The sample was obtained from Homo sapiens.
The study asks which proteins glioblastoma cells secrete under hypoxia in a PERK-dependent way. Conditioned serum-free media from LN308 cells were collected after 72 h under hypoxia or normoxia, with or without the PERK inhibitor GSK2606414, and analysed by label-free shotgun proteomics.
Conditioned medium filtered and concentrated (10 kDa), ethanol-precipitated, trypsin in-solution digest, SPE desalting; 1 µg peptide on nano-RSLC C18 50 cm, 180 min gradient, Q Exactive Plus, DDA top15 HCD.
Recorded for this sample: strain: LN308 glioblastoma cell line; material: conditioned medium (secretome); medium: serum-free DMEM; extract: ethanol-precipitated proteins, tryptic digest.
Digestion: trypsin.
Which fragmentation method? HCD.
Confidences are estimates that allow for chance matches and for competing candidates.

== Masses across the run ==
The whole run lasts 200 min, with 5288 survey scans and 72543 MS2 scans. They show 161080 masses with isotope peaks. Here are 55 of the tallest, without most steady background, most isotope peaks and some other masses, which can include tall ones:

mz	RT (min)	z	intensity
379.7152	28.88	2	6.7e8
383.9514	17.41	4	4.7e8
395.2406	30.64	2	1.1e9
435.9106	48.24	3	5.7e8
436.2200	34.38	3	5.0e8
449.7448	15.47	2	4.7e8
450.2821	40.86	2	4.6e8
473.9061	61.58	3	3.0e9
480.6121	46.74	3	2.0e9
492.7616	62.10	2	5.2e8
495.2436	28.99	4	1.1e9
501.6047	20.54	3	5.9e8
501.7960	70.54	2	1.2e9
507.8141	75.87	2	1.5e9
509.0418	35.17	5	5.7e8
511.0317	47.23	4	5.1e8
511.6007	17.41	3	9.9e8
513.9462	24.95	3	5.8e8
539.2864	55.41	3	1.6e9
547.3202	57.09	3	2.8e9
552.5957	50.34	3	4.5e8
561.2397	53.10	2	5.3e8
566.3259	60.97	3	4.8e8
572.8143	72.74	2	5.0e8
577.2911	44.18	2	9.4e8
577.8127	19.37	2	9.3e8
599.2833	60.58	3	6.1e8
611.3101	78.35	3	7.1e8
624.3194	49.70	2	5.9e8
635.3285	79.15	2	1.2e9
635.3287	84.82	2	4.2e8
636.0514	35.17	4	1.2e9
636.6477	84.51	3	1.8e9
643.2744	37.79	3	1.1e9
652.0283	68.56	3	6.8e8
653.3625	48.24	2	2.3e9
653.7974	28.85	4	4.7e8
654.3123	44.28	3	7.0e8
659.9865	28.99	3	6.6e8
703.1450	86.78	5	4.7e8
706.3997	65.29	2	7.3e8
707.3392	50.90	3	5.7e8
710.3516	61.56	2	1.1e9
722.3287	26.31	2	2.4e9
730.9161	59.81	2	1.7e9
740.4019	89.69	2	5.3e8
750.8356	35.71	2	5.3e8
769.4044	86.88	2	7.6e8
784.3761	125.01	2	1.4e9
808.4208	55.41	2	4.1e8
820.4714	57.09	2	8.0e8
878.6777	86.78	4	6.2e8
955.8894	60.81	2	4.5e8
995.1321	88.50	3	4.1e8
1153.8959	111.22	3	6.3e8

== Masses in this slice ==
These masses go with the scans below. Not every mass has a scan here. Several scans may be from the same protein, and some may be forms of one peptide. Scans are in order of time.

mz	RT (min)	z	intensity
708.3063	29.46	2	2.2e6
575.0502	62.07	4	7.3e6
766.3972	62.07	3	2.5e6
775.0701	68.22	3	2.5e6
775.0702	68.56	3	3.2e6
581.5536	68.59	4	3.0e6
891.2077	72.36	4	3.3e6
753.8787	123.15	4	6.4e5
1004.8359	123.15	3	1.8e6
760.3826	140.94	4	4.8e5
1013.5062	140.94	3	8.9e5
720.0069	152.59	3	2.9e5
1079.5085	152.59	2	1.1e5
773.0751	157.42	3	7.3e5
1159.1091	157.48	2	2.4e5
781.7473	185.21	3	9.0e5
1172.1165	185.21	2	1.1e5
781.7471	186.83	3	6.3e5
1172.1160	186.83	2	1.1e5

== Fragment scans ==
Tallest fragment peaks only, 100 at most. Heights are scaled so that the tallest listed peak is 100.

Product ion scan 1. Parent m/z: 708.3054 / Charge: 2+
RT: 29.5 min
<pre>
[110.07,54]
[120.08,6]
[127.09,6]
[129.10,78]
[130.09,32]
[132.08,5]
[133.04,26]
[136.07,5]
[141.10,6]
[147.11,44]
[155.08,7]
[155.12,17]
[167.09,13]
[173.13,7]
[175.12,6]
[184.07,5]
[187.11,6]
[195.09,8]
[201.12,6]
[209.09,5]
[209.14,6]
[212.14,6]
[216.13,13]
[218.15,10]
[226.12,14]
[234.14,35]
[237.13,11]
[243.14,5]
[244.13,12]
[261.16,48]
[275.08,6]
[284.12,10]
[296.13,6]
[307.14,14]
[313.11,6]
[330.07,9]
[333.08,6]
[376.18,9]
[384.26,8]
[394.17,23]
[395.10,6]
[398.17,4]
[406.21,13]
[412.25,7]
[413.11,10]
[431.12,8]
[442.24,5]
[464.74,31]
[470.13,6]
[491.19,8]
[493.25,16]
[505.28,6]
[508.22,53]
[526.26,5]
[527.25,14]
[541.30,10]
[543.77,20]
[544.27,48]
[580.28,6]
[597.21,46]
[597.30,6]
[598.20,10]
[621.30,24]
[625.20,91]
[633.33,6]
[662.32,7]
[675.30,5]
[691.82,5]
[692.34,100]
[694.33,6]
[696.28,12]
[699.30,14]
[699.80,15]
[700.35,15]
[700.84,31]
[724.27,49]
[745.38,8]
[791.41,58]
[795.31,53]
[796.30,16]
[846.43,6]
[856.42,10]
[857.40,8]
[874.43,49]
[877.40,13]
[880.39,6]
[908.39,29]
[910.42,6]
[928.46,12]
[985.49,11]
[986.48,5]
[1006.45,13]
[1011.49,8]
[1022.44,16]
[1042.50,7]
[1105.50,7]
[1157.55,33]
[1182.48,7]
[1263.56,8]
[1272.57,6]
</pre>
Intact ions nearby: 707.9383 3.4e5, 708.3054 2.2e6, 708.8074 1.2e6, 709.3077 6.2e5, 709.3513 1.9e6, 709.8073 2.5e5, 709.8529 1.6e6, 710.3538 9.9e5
Potential peptides:
1. C[+39.9949]GETGHVAINC[+57.0215]SK, probability 0.70
From: CCHC-type zinc finger nucleic acid binding protein (CNBP, P62633), if the peptide is right
Ion assignments: 110.07 is imm(H), 129.10 is y1-H2O+, 130.09 is y1-NH3+, 133.04 is imm(C(cam)), 147.11 is y1+, 167.09 is GH-CO internal, 195.09 is GH internal, 209.14 is HV-CO internal, 216.13 is y2-H2O+, 234.14 is y2+, 237.13 is HV internal, 275.08 is NC[+57.0215] internal, 330.07 is b3+, 394.17 is y3+, 413.11 is b4-H2O+, 431.12 is b4+, 464.74 is y8++, 470.13 is b5-H2O+, 491.19 is y4-NH3+, 493.25 is y9++, 508.22 is y4+, 543.77 is y10++, 597.21 is a6+, 621.30 is y5+, 625.20 is b6+, 692.34 is y6+, 696.28 is a7+, 699.30 is precursor-H2O++, 699.80 is precursor-NH3++, 724.27 is b7+, 791.41 is y7+, 795.31 is b8+, 880.39 is a9+, 908.39 is b9+, 928.46 is y8+, 985.49 is y9+, 1022.44 is b10+

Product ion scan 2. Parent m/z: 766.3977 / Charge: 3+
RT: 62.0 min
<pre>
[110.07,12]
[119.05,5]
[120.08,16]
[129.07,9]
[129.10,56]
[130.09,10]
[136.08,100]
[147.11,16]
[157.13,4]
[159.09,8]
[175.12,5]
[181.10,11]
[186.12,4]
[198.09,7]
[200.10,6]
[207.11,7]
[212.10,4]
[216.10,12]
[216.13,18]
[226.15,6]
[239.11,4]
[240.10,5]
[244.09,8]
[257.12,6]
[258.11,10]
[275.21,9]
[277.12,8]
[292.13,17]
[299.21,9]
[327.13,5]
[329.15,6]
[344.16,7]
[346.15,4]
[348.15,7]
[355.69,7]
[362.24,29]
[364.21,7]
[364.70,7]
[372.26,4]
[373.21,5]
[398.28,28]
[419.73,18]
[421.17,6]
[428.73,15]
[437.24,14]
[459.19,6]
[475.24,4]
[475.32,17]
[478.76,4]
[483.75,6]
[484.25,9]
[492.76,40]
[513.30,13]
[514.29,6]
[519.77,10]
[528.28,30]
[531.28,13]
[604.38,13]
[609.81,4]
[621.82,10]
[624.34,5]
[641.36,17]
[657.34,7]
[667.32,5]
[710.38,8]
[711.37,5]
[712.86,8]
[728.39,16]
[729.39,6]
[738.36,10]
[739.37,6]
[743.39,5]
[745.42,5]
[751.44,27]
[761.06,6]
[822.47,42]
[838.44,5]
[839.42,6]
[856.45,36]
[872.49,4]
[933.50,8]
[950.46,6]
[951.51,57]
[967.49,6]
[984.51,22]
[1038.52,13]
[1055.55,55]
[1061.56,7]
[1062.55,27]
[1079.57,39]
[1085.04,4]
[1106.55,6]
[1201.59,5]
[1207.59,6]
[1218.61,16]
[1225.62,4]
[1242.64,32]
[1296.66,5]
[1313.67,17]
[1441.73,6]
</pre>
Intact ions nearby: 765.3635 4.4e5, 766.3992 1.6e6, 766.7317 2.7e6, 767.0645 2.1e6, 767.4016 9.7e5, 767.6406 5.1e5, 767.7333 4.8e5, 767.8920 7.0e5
Potential peptides:
1. KGIVDQSQQAYQEAFEISKK, probability 0.99
From: 14-3-3 protein zeta/delta (YWHAZ, P63104)
Ion assignments: 120.08 is imm(F), 129.10 is y1-H2O+, 130.09 is y1-NH3+, 136.08 is imm(Y), 147.11 is y1+, 186.12 is b2+, 198.09 is QS-H2O internal, 200.10 is QA internal, 216.10 is QS internal, 216.13 is SK internal, 240.10 is QE-H2O internal, 244.09 is DQ internal, 257.12 is QQ internal, 258.11 is QE internal, 275.21 is y2+, 277.12 is FE internal, 292.13 is YQ internal, 299.21 is b3+, 329.15 is QEA internal, 344.16 is QSQ internal, 348.15 is EAF internal, 355.69 is b7-H2O++, 362.24 is y3+, 364.70 is b7++, 398.28 is b4+, 419.73 is b8-H2O++, 421.17 is YQE internal, 428.73 is b8++, 459.19 is DQSQ internal, 475.32 is y4+, 483.75 is b9-H2O++, 484.25 is b9-NH3++, 492.76 is b9++, 513.30 is b5+, 519.77 is b10-NH3++, 528.28 is b10++, 531.28 is y9-H2O++, 609.81 is b11++, 621.82 is y10++, 624.34 is b6-NH3+, 641.36 is b6+, 657.34 is y11++, 710.38 is b7-H2O+, 711.37 is b7-NH3+, 712.86 is y12-NH3++, 728.39 is b7+, 738.36 is b13++, 751.44 is y6+, 822.47 is y7+, 838.44 is b8-H2O+, 839.42 is b8-NH3+, 856.45 is b8+, 933.50 is y8-H2O+, 950.46 is y16++, 951.51 is y8+, 967.49 is b9-NH3+, 984.51 is b9+, 1038.52 is b10-NH3+, 1055.55 is b10+, 1061.56 is y9-H2O+, 1062.55 is y9-NH3+, 1079.57 is y9+, 1085.04 is y19++, 1201.59 is b11-NH3+, 1218.61 is b11+, 1242.64 is y10+, 1313.67 is y11+, 1441.73 is y12+

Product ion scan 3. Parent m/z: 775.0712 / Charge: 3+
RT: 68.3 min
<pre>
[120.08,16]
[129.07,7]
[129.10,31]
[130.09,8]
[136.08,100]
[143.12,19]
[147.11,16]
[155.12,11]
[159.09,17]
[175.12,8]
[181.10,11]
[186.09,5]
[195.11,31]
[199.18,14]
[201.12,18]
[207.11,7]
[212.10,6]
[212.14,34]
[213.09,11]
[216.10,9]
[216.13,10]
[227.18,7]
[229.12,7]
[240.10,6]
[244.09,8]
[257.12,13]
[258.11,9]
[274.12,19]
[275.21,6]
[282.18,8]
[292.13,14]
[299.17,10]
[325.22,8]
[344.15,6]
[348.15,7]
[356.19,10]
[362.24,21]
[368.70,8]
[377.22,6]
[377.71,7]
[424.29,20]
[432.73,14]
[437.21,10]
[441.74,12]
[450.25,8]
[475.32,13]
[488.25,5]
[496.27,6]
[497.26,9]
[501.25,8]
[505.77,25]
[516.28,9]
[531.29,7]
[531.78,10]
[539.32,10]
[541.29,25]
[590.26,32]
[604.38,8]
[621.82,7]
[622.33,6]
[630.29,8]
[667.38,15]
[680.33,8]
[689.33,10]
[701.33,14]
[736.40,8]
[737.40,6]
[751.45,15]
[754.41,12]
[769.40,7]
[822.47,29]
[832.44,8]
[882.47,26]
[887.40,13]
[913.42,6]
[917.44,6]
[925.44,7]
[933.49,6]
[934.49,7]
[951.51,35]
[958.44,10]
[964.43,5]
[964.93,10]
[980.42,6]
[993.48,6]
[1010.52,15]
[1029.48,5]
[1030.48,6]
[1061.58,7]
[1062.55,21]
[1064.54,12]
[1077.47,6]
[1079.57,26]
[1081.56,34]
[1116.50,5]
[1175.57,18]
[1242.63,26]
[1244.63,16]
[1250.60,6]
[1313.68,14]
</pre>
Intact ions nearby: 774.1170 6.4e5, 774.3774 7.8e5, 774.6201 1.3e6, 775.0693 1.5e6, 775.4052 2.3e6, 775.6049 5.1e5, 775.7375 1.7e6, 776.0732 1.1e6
Compared with scan 2, this peptide measures about 26.02 Da heavier. Shared peaks include scan 2's y3+, y4+, y7+, y8+, y9+, y10+, y10++ and y11+. Moved by the same mass: that scan's b2+ to 212.14, b3+ to 325.22, b4+ to 424.29, b5+ to 539.32, b6+ to 667.38.
Potential peptides:
1. [+26.0157]-KGIVDQSQQAYQEAFEISKK, probability 0.90
From: 14-3-3 protein zeta/delta (YWHAZ, P63104)
Ion assignments: 120.08 is imm(F), 129.10 is y1-H2O+, 130.09 is y1-NH3+, 136.08 is imm(Y), 147.11 is y1+, 155.12 is b1+, 195.11 is b2-NH3+, 201.12 is IS internal, 212.14 is b2+, 216.10 is QS internal, 216.13 is SK internal, 244.09 is DQ internal, 257.12 is QQ internal, 275.21 is y2+, 292.13 is YQ internal, 325.22 is b3+, 348.15 is EAF internal, 362.24 is y3+, 368.70 is b7-H2O++, 377.71 is b7++, 424.29 is b4+, 432.73 is b8-H2O++, 441.74 is b8++, 475.32 is y4+, 497.26 is b9-NH3++, 505.77 is b9++, 531.29 is y9-H2O++, 531.78 is y9-NH3++, 539.32 is b5+, 541.29 is b10++, 621.82 is y10++, 667.38 is b6+, 736.40 is b7-H2O+, 754.41 is b7+, 769.40 is precursor-NH3+++, 822.47 is y7+, 882.47 is b8+, 934.49 is y8-NH3+, 951.51 is y8+, 1010.52 is b9+, 1062.55 is y9-NH3+, 1064.54 is b10-NH3+, 1079.57 is y9+, 1081.56 is b10+, 1242.63 is y10+, 1244.63 is b11+, 1313.68 is y11+

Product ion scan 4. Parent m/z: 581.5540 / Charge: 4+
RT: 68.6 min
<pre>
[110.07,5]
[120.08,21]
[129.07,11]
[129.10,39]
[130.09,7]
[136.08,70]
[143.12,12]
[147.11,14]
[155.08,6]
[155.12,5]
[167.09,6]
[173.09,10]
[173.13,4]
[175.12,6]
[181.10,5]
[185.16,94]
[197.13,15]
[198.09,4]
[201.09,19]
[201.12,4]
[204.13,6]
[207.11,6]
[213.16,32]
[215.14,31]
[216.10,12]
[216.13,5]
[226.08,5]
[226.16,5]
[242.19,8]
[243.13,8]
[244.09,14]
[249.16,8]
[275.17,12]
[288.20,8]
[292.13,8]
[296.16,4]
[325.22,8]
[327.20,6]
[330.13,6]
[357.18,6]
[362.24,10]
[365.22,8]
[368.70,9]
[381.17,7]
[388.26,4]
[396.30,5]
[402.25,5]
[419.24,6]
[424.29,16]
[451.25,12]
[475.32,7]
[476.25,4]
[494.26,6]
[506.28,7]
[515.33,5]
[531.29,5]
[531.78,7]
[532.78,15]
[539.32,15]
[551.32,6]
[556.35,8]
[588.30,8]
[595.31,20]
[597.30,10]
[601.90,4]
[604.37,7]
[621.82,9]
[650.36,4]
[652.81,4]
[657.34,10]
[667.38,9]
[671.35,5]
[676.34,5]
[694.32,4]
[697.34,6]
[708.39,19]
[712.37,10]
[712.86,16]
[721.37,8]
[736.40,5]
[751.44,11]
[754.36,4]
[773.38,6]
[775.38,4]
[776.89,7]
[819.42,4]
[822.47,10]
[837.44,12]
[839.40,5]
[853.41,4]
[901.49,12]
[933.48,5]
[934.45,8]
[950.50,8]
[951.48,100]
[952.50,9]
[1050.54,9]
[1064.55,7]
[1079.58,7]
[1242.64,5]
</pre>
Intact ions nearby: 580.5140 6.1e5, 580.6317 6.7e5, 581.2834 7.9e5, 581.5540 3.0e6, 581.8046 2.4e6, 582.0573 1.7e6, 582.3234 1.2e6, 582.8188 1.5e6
The same neutral mass as scan 3, in a different charge state and at about the same time. The peaks in common include scan 3's b6+, y1+, y3+, y4+, y7+, y9+, y10+ and y10++.
Potential peptides:
1. [+26.0157]-KGIVDQSQQAYQEAFEISKK, probability 0.85
From: 14-3-3 protein zeta/delta (YWHAZ, P63104)
Ion assignments: 120.08 is imm(F), 129.10 is y1-H2O+, 130.09 is y1-NH3+, 136.08 is imm(Y), 147.11 is y1+, 155.12 is b1+, 204.13 is b4-NH3++, 325.22 is b3+, 362.24 is y3+, 368.70 is b7-H2O++, 396.30 is a4+, 424.29 is b4+, 475.32 is y4+, 531.29 is y9-H2O++, 531.78 is y9-NH3++, 539.32 is b5+, 604.37 is y5+, 621.82 is y10++, 650.36 is b6-NH3+, 657.34 is y11++, 667.38 is b6+, 712.37 is y12-H2O++, 712.86 is y12-NH3++, 721.37 is y12++, 736.40 is b7-H2O+, 751.44 is y6+, 776.89 is y13-NH3++, 822.47 is y7+, 1079.58 is y9+, 1242.64 is y10+

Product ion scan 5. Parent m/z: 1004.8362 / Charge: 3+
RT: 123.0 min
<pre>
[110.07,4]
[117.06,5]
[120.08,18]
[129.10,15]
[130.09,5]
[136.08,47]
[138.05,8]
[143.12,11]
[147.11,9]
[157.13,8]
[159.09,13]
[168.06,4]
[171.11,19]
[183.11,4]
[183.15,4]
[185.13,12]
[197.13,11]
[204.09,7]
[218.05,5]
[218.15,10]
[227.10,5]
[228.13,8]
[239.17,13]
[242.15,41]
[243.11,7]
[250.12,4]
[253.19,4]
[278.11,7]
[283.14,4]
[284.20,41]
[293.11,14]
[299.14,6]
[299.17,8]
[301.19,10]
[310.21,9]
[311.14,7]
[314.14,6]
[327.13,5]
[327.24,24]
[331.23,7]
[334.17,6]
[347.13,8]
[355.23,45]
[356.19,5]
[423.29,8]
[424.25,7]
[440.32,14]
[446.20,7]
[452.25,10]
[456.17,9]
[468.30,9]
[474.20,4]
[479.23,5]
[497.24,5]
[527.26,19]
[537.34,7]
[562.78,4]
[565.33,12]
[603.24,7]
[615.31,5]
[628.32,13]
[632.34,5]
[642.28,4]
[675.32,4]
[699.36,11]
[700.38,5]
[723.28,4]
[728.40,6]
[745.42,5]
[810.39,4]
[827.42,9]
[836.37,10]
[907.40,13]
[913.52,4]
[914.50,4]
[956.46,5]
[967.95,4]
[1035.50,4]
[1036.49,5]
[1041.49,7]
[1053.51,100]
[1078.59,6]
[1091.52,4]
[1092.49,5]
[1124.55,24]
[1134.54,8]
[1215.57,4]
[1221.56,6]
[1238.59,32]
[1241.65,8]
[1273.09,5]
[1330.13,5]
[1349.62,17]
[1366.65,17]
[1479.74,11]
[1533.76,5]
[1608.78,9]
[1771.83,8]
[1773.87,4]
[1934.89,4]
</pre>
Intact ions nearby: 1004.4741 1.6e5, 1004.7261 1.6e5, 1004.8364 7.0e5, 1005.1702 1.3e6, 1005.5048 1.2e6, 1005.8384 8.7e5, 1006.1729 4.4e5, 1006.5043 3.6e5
Potential peptides:
1. LGLALNYSVFYYEIQNAPEQAC[+57.0215]HLAK, probability 0.99
From: 14-3-3 protein gamma (YWHAG, P61981)
Ion assignments: 110.07 is imm(H), 120.08 is imm(F), 129.10 is y1-H2O+, 130.09 is y1-NH3+, 136.08 is imm(Y), 143.12 is a2+, 147.11 is y1+, 157.13 is LA-CO internal, 171.11 is b2+, 185.13 is LA internal, 218.15 is y2+, 227.10 is PE internal, 228.13 is LN internal, 242.15 is IQ internal, 243.11 is QN internal, 250.12 is NY-CO internal, 278.11 is NY internal, 283.14 is FY-CO internal, 284.20 is b3+, 293.11 is YE internal, 299.14 is YY-CO internal, 299.17 is ALN internal, 311.14 is FY internal, 314.14 is QNA internal, 327.13 is YY internal, 327.24 is a4+, 331.23 is y3+, 334.17 is SVF internal, 355.23 is b4+, 356.19 is IQN internal, 456.17 is YYE internal, 474.20 is FYY internal, 497.24 is YSVF internal, 527.26 is y9++, 562.78 is y10++, 565.33 is b6-NH3+, 603.24 is FYYE internal, 628.32 is y5+, 675.32 is y12-NH3++, 699.36 is y6+, 728.40 is b7-NH3+, 745.42 is b7+, 810.39 is y7-NH3+, 827.42 is y7+, 914.50 is b9-NH3+, 956.46 is y8+, 967.95 is y16++, 1035.50 is y9-H2O+, 1041.49 is y17++, 1053.51 is y9+, 1078.59 is b10+, 1124.55 is y10+, 1134.54 is y19++, 1221.56 is y11-NH3+, 1238.59 is y11+, 1241.65 is b11+, 1273.09 is y21++, 1349.62 is y12-NH3+, 1366.65 is y12+, 1479.74 is y13+, 1533.76 is b13+, 1608.78 is y14+, 1771.83 is y15+, 1934.89 is y16+

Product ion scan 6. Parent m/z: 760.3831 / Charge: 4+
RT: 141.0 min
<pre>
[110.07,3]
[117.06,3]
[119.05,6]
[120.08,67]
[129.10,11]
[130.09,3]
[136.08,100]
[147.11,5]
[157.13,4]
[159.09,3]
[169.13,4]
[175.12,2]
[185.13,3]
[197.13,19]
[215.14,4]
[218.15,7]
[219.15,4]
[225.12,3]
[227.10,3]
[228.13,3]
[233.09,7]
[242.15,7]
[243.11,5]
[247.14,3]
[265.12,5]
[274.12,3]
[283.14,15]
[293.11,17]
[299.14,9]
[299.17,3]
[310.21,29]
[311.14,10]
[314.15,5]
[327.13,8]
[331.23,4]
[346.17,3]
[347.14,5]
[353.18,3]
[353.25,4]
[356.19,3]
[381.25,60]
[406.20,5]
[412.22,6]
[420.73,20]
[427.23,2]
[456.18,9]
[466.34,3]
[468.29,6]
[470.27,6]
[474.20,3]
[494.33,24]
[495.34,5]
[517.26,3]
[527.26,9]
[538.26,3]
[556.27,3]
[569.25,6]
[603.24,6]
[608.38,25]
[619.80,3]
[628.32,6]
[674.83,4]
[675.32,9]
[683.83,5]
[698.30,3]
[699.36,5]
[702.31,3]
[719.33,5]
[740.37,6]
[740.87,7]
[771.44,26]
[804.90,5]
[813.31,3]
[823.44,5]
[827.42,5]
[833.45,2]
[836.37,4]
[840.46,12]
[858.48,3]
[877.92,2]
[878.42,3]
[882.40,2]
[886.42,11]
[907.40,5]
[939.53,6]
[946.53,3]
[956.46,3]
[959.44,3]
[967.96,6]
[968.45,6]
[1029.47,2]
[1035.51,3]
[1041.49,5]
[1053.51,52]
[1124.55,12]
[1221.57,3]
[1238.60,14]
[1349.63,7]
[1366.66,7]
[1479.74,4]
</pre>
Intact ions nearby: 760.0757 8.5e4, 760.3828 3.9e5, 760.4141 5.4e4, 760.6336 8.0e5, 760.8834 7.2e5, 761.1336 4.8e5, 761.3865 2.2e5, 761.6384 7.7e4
Against scan 5, the neutral mass is about 26.02 Da heavier. The peaks in common include scan 5's y9+, y9++, y10+, y11+, y12+, y13+, y16++ and y17++. Moved by the same mass: scan 5's b2+ to 197.13, b3+ to 310.21, b4+ to 381.25, b7+ to 771.44.
Potential peptides:
1. [+26.0157]-LGLALNYSVFYYEIQNAPEQAC[+57.0215]HLAK, probability 0.90
From: 14-3-3 protein gamma (YWHAG, P61981)
Ion assignments: 110.07 is imm(H), 120.08 is imm(F), 129.10 is y1-H2O+, 130.09 is y1-NH3+, 136.08 is imm(Y), 147.11 is y1+, 157.13 is LA-CO internal, 169.13 is a2+, 185.13 is LA internal, 197.13 is b2+, 218.15 is y2+, 219.15 is VF-CO internal, 227.10 is PE internal, 228.13 is LN internal, 242.15 is IQ internal, 243.11 is QN internal, 247.14 is VF internal, 265.12 is YE-CO internal, 283.14 is FY-CO internal, 293.11 is YE internal, 299.14 is YY-CO internal, 299.17 is ALN internal, 310.21 is b3+, 311.14 is FY internal, 314.15 is QNA internal, 327.13 is YY internal, 331.23 is y3+, 353.25 is a4+, 356.19 is IQN internal, 381.25 is b4+, 406.20 is YEI internal, 427.23 is IQNA internal, 456.18 is YYE internal, 466.34 is a5+, 468.29 is y4+, 474.20 is FYY internal, 494.33 is b5+, 527.26 is y9++, 603.24 is FYYE internal, 608.38 is b6+, 619.80 is y11++, 628.32 is y5+, 674.83 is y12-H2O++, 675.32 is y12-NH3++, 683.83 is y12++, 699.36 is y6+, 740.37 is y13++, 740.87 is y13++ isotope, 771.44 is b7+, 804.90 is y14++, 827.42 is y7+, 840.46 is b8-H2O+, 858.48 is b8+, 877.92 is y15-NH3++, 878.42 is y15-NH3++ isotope, 886.42 is y15++, 939.53 is b9-H2O+, 956.46 is y8+, 959.44 is y16-NH3++, 967.96 is y16++, 1035.51 is y9-H2O+, 1041.49 is y17++, 1053.51 is y9+, 1124.55 is y10+, 1221.57 is y11-NH3+, 1238.60 is y11+, 1349.63 is y12-NH3+, 1366.66 is y12+, 1479.74 is y13+

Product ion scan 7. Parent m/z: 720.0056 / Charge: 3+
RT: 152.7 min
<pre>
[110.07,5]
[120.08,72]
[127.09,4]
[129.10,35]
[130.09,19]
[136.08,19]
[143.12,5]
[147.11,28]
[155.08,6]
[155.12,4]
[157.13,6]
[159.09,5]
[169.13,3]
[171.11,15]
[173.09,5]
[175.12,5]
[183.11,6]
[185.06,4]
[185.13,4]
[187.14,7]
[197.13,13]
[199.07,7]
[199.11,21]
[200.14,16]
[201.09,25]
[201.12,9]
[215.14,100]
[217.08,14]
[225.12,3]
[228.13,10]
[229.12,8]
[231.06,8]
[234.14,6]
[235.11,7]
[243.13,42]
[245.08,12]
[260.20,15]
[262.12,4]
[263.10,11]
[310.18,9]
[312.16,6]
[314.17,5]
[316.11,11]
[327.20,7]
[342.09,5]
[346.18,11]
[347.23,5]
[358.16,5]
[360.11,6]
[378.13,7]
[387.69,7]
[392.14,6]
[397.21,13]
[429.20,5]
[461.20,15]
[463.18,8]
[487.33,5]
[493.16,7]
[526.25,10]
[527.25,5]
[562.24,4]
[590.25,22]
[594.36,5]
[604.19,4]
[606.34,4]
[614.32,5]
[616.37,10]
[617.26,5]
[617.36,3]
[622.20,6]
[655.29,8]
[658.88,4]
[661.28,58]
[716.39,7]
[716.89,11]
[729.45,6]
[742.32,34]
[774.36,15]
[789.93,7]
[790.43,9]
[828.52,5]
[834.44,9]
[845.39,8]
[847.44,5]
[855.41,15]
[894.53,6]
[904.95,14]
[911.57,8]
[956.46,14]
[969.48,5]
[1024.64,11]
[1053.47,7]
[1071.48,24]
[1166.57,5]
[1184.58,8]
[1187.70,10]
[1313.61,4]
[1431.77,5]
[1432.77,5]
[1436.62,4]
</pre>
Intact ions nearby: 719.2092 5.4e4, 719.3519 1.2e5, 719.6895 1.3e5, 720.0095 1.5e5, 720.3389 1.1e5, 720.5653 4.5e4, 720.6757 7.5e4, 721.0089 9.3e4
Potential peptides:
1. [+26.0157]-TAFDEAIAELDTLSEESYK, probability 0.85
From: 14-3-3 protein zeta/delta (YWHAZ, P63104)
Ion assignments: 120.08 is imm(F), 129.10 is y1-H2O+, 130.09 is y1-NH3+, 136.08 is imm(Y), 147.11 is y1+, 157.13 is AI-CO internal, 171.11 is a2+, 173.09 is EA-CO internal, 183.11 is LS-H2O internal, 185.13 is AI internal, 187.14 is TL-CO internal, 197.13 is TL-H2O internal, 199.07 is DT-H2O internal, 199.11 is b2+, 201.09 is EA internal, 201.12 is LS internal, 215.14 is TL internal, 217.08 is DT internal, 225.12 is EL-H2O internal, 229.12 is LD internal, 235.11 is FD-CO internal, 243.13 is EL internal, 245.08 is DE internal, 263.10 is FD internal, 310.18 is y2+, 314.17 is EAI internal, 316.11 is DEA internal, 346.18 is b3+, 358.16 is ELD internal, 392.14 is FDE internal, 397.21 is y3+, 429.20 is DEAI internal, 461.20 is b4+, 463.18 is AFDE internal, 526.25 is y4+, 590.25 is b5+, 655.29 is y5+, 661.28 is b6+, 742.32 is y6+, 774.36 is b7+, 855.41 is y7+, 956.46 is y8+, 1053.47 is y9-H2O+, 1071.48 is y9+, 1166.57 is y10-H2O+, 1184.58 is y10+, 1313.61 is y11+

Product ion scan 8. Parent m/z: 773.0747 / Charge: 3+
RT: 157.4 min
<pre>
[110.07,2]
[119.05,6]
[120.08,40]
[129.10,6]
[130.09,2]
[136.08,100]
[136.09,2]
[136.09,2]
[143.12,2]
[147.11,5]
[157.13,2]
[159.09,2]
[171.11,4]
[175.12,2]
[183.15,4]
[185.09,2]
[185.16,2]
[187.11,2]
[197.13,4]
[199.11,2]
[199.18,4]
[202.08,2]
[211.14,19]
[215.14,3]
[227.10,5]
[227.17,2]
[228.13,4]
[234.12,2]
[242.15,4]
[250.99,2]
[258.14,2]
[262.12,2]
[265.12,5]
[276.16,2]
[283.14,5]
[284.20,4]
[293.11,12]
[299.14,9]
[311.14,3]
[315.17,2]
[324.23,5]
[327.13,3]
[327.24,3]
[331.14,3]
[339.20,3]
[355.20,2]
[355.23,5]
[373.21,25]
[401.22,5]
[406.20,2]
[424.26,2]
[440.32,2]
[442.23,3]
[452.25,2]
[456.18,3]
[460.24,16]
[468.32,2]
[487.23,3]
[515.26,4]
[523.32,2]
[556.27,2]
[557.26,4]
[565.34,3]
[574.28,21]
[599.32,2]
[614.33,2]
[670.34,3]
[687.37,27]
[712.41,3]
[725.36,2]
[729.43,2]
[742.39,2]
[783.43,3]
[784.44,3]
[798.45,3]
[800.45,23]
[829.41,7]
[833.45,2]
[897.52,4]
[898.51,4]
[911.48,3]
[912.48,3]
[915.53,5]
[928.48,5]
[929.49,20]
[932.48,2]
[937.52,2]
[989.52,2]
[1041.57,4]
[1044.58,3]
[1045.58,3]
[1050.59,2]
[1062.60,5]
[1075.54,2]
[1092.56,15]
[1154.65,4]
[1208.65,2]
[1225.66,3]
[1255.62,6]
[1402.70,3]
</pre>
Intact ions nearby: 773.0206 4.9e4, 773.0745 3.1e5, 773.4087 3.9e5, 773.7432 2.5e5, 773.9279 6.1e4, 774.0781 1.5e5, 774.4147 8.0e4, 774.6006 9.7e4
Potential peptides:
1. LGLALNFSVFYYEILNSPEK, probability 0.99
From: 14-3-3 protein zeta/delta (YWHAZ, P63104) (or a close relative)
Ion assignments: 120.08 is imm(F), 129.10 is y1-H2O+, 130.09 is y1-NH3+, 136.08 is imm(Y), 143.12 is a2+, 147.11 is y1+, 171.11 is b2+, 185.09 is SP internal, 187.11 is y3++, 199.11 is PE-CO internal, 199.18 is IL-CO internal, 202.08 is NS internal, 227.10 is PE internal, 227.17 is IL internal, 228.13 is LN internal, 234.12 is NF-CO internal, 242.15 is GLA internal, 258.14 is y2-H2O+, 262.12 is NF internal, 265.12 is YE-CO internal, 276.16 is y2+, 283.14 is FY-CO internal, 284.20 is b3+, 293.11 is YE internal, 299.14 is YY-CO internal, 311.14 is FY internal, 315.17 is LNS internal, 327.13 is YY internal, 327.24 is a4+, 355.20 is y3-H2O+, 355.23 is b4+, 373.21 is y3+, 406.20 is YEI internal, 440.32 is a5+, 442.23 is y4-H2O+, 456.18 is YYE internal, 460.24 is y4+, 468.32 is b5+, 556.27 is y5-H2O+, 557.26 is y5-NH3+, 565.34 is b6-NH3+, 574.28 is y5+, 670.34 is y6-NH3+, 687.37 is y6+, 712.41 is b7-NH3+, 729.43 is b7+, 783.43 is y7-NH3+, 798.45 is b8-H2O+, 800.45 is y7+, 897.52 is b9-H2O+, 911.48 is y8-H2O+, 912.48 is y8-H2O+ isotope, 915.53 is b9+, 929.49 is y8+, 1044.58 is b10-H2O+, 1045.58 is b10-NH3+, 1062.60 is b10+, 1075.54 is y9-NH3+, 1092.56 is y9+, 1225.66 is b11+, 1255.62 is y10+, 1402.70 is y11+

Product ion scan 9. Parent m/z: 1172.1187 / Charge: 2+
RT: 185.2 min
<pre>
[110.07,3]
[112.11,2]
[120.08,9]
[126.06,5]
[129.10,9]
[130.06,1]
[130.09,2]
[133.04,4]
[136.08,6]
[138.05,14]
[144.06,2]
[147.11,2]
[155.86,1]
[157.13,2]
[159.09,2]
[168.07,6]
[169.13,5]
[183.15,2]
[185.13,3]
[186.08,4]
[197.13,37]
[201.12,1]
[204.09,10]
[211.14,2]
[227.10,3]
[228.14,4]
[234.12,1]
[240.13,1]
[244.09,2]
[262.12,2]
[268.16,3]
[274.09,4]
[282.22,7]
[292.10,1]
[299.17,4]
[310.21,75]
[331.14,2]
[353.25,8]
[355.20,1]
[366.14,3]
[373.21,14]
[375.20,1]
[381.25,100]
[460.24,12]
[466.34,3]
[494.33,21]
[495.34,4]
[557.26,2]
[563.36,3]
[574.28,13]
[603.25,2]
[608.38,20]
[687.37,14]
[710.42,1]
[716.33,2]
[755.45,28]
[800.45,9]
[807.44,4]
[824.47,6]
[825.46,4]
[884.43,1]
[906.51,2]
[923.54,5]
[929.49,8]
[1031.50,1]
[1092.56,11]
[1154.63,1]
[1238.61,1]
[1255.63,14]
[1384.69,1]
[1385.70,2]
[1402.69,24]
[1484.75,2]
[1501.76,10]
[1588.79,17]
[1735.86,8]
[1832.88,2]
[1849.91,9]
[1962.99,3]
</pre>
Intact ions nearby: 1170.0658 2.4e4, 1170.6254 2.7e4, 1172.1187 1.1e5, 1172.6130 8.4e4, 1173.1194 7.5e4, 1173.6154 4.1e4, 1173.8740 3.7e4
Against scan 8, the neutral mass is about 26.02 Da heavier. Shared peaks include that scan's y4+, y5+, y6+, y7+, y8+, y9+, y10+ and y11+. Shifted by that mass: scan 8's b2+ to 197.13, b3+ to 310.21, b4+ to 381.25, b5+ to 494.33, b7+ to 755.45.
Potential peptides:
1. [+26.0157]-LGLALNFSVFYYEILNSPEK, probability 0.90
From: 14-3-3 protein zeta/delta (YWHAZ, P63104) (or a close relative)
Ion assignments: 112.11 is a1+, 120.08 is imm(F), 129.10 is y1-H2O+, 130.09 is y1-NH3+, 136.08 is imm(Y), 147.11 is y1+, 157.13 is LA-CO internal, 169.13 is a2+, 185.13 is LA internal, 197.13 is b2+, 227.10 is PE internal, 228.14 is LN internal, 234.12 is NF-CO internal, 262.12 is NF internal, 282.22 is a3+, 299.17 is ALN internal, 310.21 is b3+, 353.25 is a4+, 355.20 is y3-H2O+, 373.21 is y3+, 375.20 is LNF internal, 381.25 is b4+, 460.24 is y4+, 466.34 is a5+, 494.33 is b5+, 557.26 is y5-NH3+, 574.28 is y5+, 603.25 is FYYE internal, 608.38 is b6+, 687.37 is y6+, 755.45 is b7+, 800.45 is y7+, 824.47 is b8-H2O+, 923.54 is b9-H2O+, 929.49 is y8+, 1092.56 is y9+, 1255.63 is y10+, 1384.69 is y11-H2O+, 1402.69 is y11+, 1501.76 is y12+, 1588.79 is y13+, 1735.86 is y14+, 1832.88 is y15-NH3+, 1849.91 is y15+, 1962.99 is y16+

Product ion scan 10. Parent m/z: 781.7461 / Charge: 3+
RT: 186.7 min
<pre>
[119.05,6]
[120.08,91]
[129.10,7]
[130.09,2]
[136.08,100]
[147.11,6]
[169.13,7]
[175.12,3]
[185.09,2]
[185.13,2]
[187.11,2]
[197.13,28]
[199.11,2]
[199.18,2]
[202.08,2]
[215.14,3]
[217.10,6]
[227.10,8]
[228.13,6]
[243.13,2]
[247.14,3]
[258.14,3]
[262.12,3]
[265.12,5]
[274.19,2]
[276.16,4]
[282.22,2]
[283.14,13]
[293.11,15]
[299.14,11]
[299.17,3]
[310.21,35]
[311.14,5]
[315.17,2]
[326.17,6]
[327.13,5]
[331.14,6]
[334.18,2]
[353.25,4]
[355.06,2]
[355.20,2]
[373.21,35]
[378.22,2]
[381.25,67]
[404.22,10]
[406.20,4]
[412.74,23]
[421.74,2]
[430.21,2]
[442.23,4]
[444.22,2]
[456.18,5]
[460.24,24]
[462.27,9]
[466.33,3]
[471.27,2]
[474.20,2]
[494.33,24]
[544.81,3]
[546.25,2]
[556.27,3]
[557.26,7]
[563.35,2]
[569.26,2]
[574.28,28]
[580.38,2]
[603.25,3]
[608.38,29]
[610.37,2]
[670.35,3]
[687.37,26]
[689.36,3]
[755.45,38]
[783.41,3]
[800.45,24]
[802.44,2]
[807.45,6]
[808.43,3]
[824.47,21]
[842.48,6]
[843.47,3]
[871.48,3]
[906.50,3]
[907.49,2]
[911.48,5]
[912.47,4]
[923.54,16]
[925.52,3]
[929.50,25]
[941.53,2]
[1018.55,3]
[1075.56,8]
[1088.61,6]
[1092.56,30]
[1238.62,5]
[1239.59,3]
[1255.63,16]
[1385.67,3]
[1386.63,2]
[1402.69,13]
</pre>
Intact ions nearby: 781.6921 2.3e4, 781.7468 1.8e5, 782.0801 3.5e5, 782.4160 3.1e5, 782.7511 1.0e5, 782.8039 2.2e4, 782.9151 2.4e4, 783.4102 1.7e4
The same neutral mass as scan 9, in a different charge state, but 2 min later. Recurring here: scan 9's y4+, y5+, y6+, y7+, y8+, y9+, y10+ and y11+.
Potential peptides:
1. [+26.0157]-LGLALNFSVFYYEILNSPEK, probability 0.90
From: 14-3-3 protein zeta/delta (YWHAZ, P63104) (or a close relative)
Ion assignments: 120.08 is imm(F), 129.10 is y1-H2O+, 130.09 is y1-NH3+, 136.08 is imm(Y), 147.11 is y1+, 169.13 is a2+, 185.09 is SP internal, 185.13 is LA internal, 187.11 is y3++, 197.13 is b2+, 199.11 is PE-CO internal, 202.08 is NS internal, 215.14 is EI-CO internal, 227.10 is PE internal, 228.13 is LN internal, 243.13 is EI internal, 247.14 is VF internal, 258.14 is y2-H2O+, 262.12 is NF internal, 265.12 is YE-CO internal, 276.16 is y2+, 282.22 is a3+, 283.14 is FY-CO internal, 293.11 is YE internal, 299.14 is YY-CO internal, 299.17 is ALN internal, 310.21 is b3+, 311.14 is FY internal, 315.17 is LNS internal, 327.13 is YY internal, 334.18 is FSV internal, 353.25 is a4+, 355.20 is y3-H2O+, 373.21 is y3+, 381.25 is b4+, 406.20 is YEI internal, 442.23 is y4-H2O+, 456.18 is YYE internal, 460.24 is y4+, 474.20 is FYY internal, 494.33 is b5+, 557.26 is y5-NH3+, 569.26 is YYEI internal, 574.28 is y5+, 580.38 is a6+, 603.25 is FYYE internal, 608.38 is b6+, 670.35 is y6-NH3+, 687.37 is y6+, 755.45 is b7+, 800.45 is y7+, 824.47 is b8-H2O+, 842.48 is b8+, 911.48 is y8-H2O+, 912.47 is y8-NH3+, 923.54 is b9-H2O+, 929.50 is y8+, 1088.61 is b10+, 1092.56 is y9+, 1255.63 is y10+, 1385.67 is y11-NH3+, 1402.69 is y11+

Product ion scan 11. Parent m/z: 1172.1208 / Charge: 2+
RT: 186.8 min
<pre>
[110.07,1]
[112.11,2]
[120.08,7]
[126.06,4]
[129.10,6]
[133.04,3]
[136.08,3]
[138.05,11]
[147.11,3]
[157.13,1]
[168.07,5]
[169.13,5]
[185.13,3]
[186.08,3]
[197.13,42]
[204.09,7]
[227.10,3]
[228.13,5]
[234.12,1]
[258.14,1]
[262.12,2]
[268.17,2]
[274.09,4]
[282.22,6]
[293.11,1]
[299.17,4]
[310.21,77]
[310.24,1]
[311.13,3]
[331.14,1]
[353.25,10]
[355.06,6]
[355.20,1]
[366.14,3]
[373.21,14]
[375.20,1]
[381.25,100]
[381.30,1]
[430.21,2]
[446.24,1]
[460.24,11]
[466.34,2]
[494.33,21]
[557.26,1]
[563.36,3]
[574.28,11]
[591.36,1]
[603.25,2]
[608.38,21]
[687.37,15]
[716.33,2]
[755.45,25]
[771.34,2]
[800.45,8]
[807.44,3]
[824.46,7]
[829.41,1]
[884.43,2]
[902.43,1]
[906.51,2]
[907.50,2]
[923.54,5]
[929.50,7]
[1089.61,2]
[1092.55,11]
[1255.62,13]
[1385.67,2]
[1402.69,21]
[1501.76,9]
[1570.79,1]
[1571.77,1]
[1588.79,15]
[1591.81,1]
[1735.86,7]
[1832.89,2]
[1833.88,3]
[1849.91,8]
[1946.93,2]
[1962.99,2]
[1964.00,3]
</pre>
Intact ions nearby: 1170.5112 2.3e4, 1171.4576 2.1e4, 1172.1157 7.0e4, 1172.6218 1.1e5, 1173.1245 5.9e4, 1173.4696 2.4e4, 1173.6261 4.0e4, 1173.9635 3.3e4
Same precursor as scan 9, but 2 min later. Recurring here: scan 9's y9+, y10+, y11+, y12+, y13+, y14+, y15+ and y16+.
Potential peptides:
1. [+26.0157]-LGLALNFSVFYYEILNSPEK, probability 0.90
From: 14-3-3 protein zeta/delta (YWHAZ, P63104) (or a close relative)
Ion assignments: 112.11 is a1+, 120.08 is imm(F), 129.10 is y1-H2O+, 136.08 is imm(Y), 147.11 is y1+, 157.13 is LA-CO internal, 169.13 is a2+, 185.13 is LA internal, 197.13 is b2+, 227.10 is PE internal, 228.13 is LN internal, 234.12 is NF-CO internal, 258.14 is y2-H2O+, 262.12 is NF internal, 282.22 is a3+, 293.11 is YE internal, 299.17 is ALN internal, 310.21 is b3+, 353.25 is a4+, 355.20 is y3-H2O+, 373.21 is y3+, 375.20 is LNF internal, 381.25 is b4+, 446.24 is ALNF internal, 460.24 is y4+, 466.34 is a5+, 494.33 is b5+, 557.26 is y5-NH3+, 574.28 is y5+, 591.36 is b6-NH3+, 603.25 is FYYE internal, 608.38 is b6+, 687.37 is y6+, 755.45 is b7+, 800.45 is y7+, 824.46 is b8-H2O+, 923.54 is b9-H2O+, 929.50 is y8+, 1092.55 is y9+, 1255.62 is y10+, 1385.67 is y11-NH3+, 1402.69 is y11+, 1501.76 is y12+, 1570.79 is y13-H2O+, 1571.77 is y13-NH3+, 1588.79 is y13+, 1735.86 is y14+, 1832.89 is y15-NH3+, 1833.88 is y15-NH3+ isotope, 1849.91 is y15+, 1962.99 is y16+, 1964.00 is y16+ isotope

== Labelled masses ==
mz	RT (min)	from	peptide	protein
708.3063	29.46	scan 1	C[+39.9949]GETGHVAINC[+57.0215]SK (uncertain)	CNBP, if the peptide is right
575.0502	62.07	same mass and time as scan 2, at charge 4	KGIVDQSQQAYQEAFEISKK	YWHAZ
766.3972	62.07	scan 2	KGIVDQSQQAYQEAFEISKK	YWHAZ
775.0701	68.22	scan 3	[+26.0157]-KGIVDQSQQAYQEAFEISKK	YWHAZ
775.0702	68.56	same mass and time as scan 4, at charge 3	[+26.0157]-KGIVDQSQQAYQEAFEISKK	YWHAZ
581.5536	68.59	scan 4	[+26.0157]-KGIVDQSQQAYQEAFEISKK	YWHAZ
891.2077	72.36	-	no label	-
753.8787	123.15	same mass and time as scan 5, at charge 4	LGLALNYSVFYYEIQNAPEQAC[+57.0215]HLAK	YWHAG
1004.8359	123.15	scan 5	LGLALNYSVFYYEIQNAPEQAC[+57.0215]HLAK	YWHAG
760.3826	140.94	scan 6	[+26.0157]-LGLALNYSVFYYEIQNAPEQAC[+57.0215]HLAK	YWHAG
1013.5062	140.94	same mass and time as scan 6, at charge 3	[+26.0157]-LGLALNYSVFYYEIQNAPEQAC[+57.0215]HLAK	YWHAG
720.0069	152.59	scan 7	[+26.0157]-TAFDEAIAELDTLSEESYK	YWHAZ
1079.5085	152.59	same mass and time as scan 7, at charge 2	[+26.0157]-TAFDEAIAELDTLSEESYK	YWHAZ
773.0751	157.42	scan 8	LGLALNFSVFYYEILNSPEK	YWHAZ (or a close relative)
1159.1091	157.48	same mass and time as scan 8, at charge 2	LGLALNFSVFYYEILNSPEK	YWHAZ (or a close relative)
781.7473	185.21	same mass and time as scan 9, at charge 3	[+26.0157]-LGLALNFSVFYYEILNSPEK	YWHAZ (or a close relative)
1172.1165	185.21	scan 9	[+26.0157]-LGLALNFSVFYYEILNSPEK	YWHAZ (or a close relative)
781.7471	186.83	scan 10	[+26.0157]-LGLALNFSVFYYEILNSPEK	YWHAZ (or a close relative)
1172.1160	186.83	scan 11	[+26.0157]-LGLALNFSVFYYEILNSPEK	YWHAZ (or a close relative)

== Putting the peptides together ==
- Scans 2, 3, 4, 7, 8, 9, 10 and 11: 3 peptides of 14-3-3 protein zeta/delta (YWHAZ, P63104). These scans cover residues 139-158, 168-187 and 194-212 of its 245 residues. 1 of the peptides could also come from a close relative.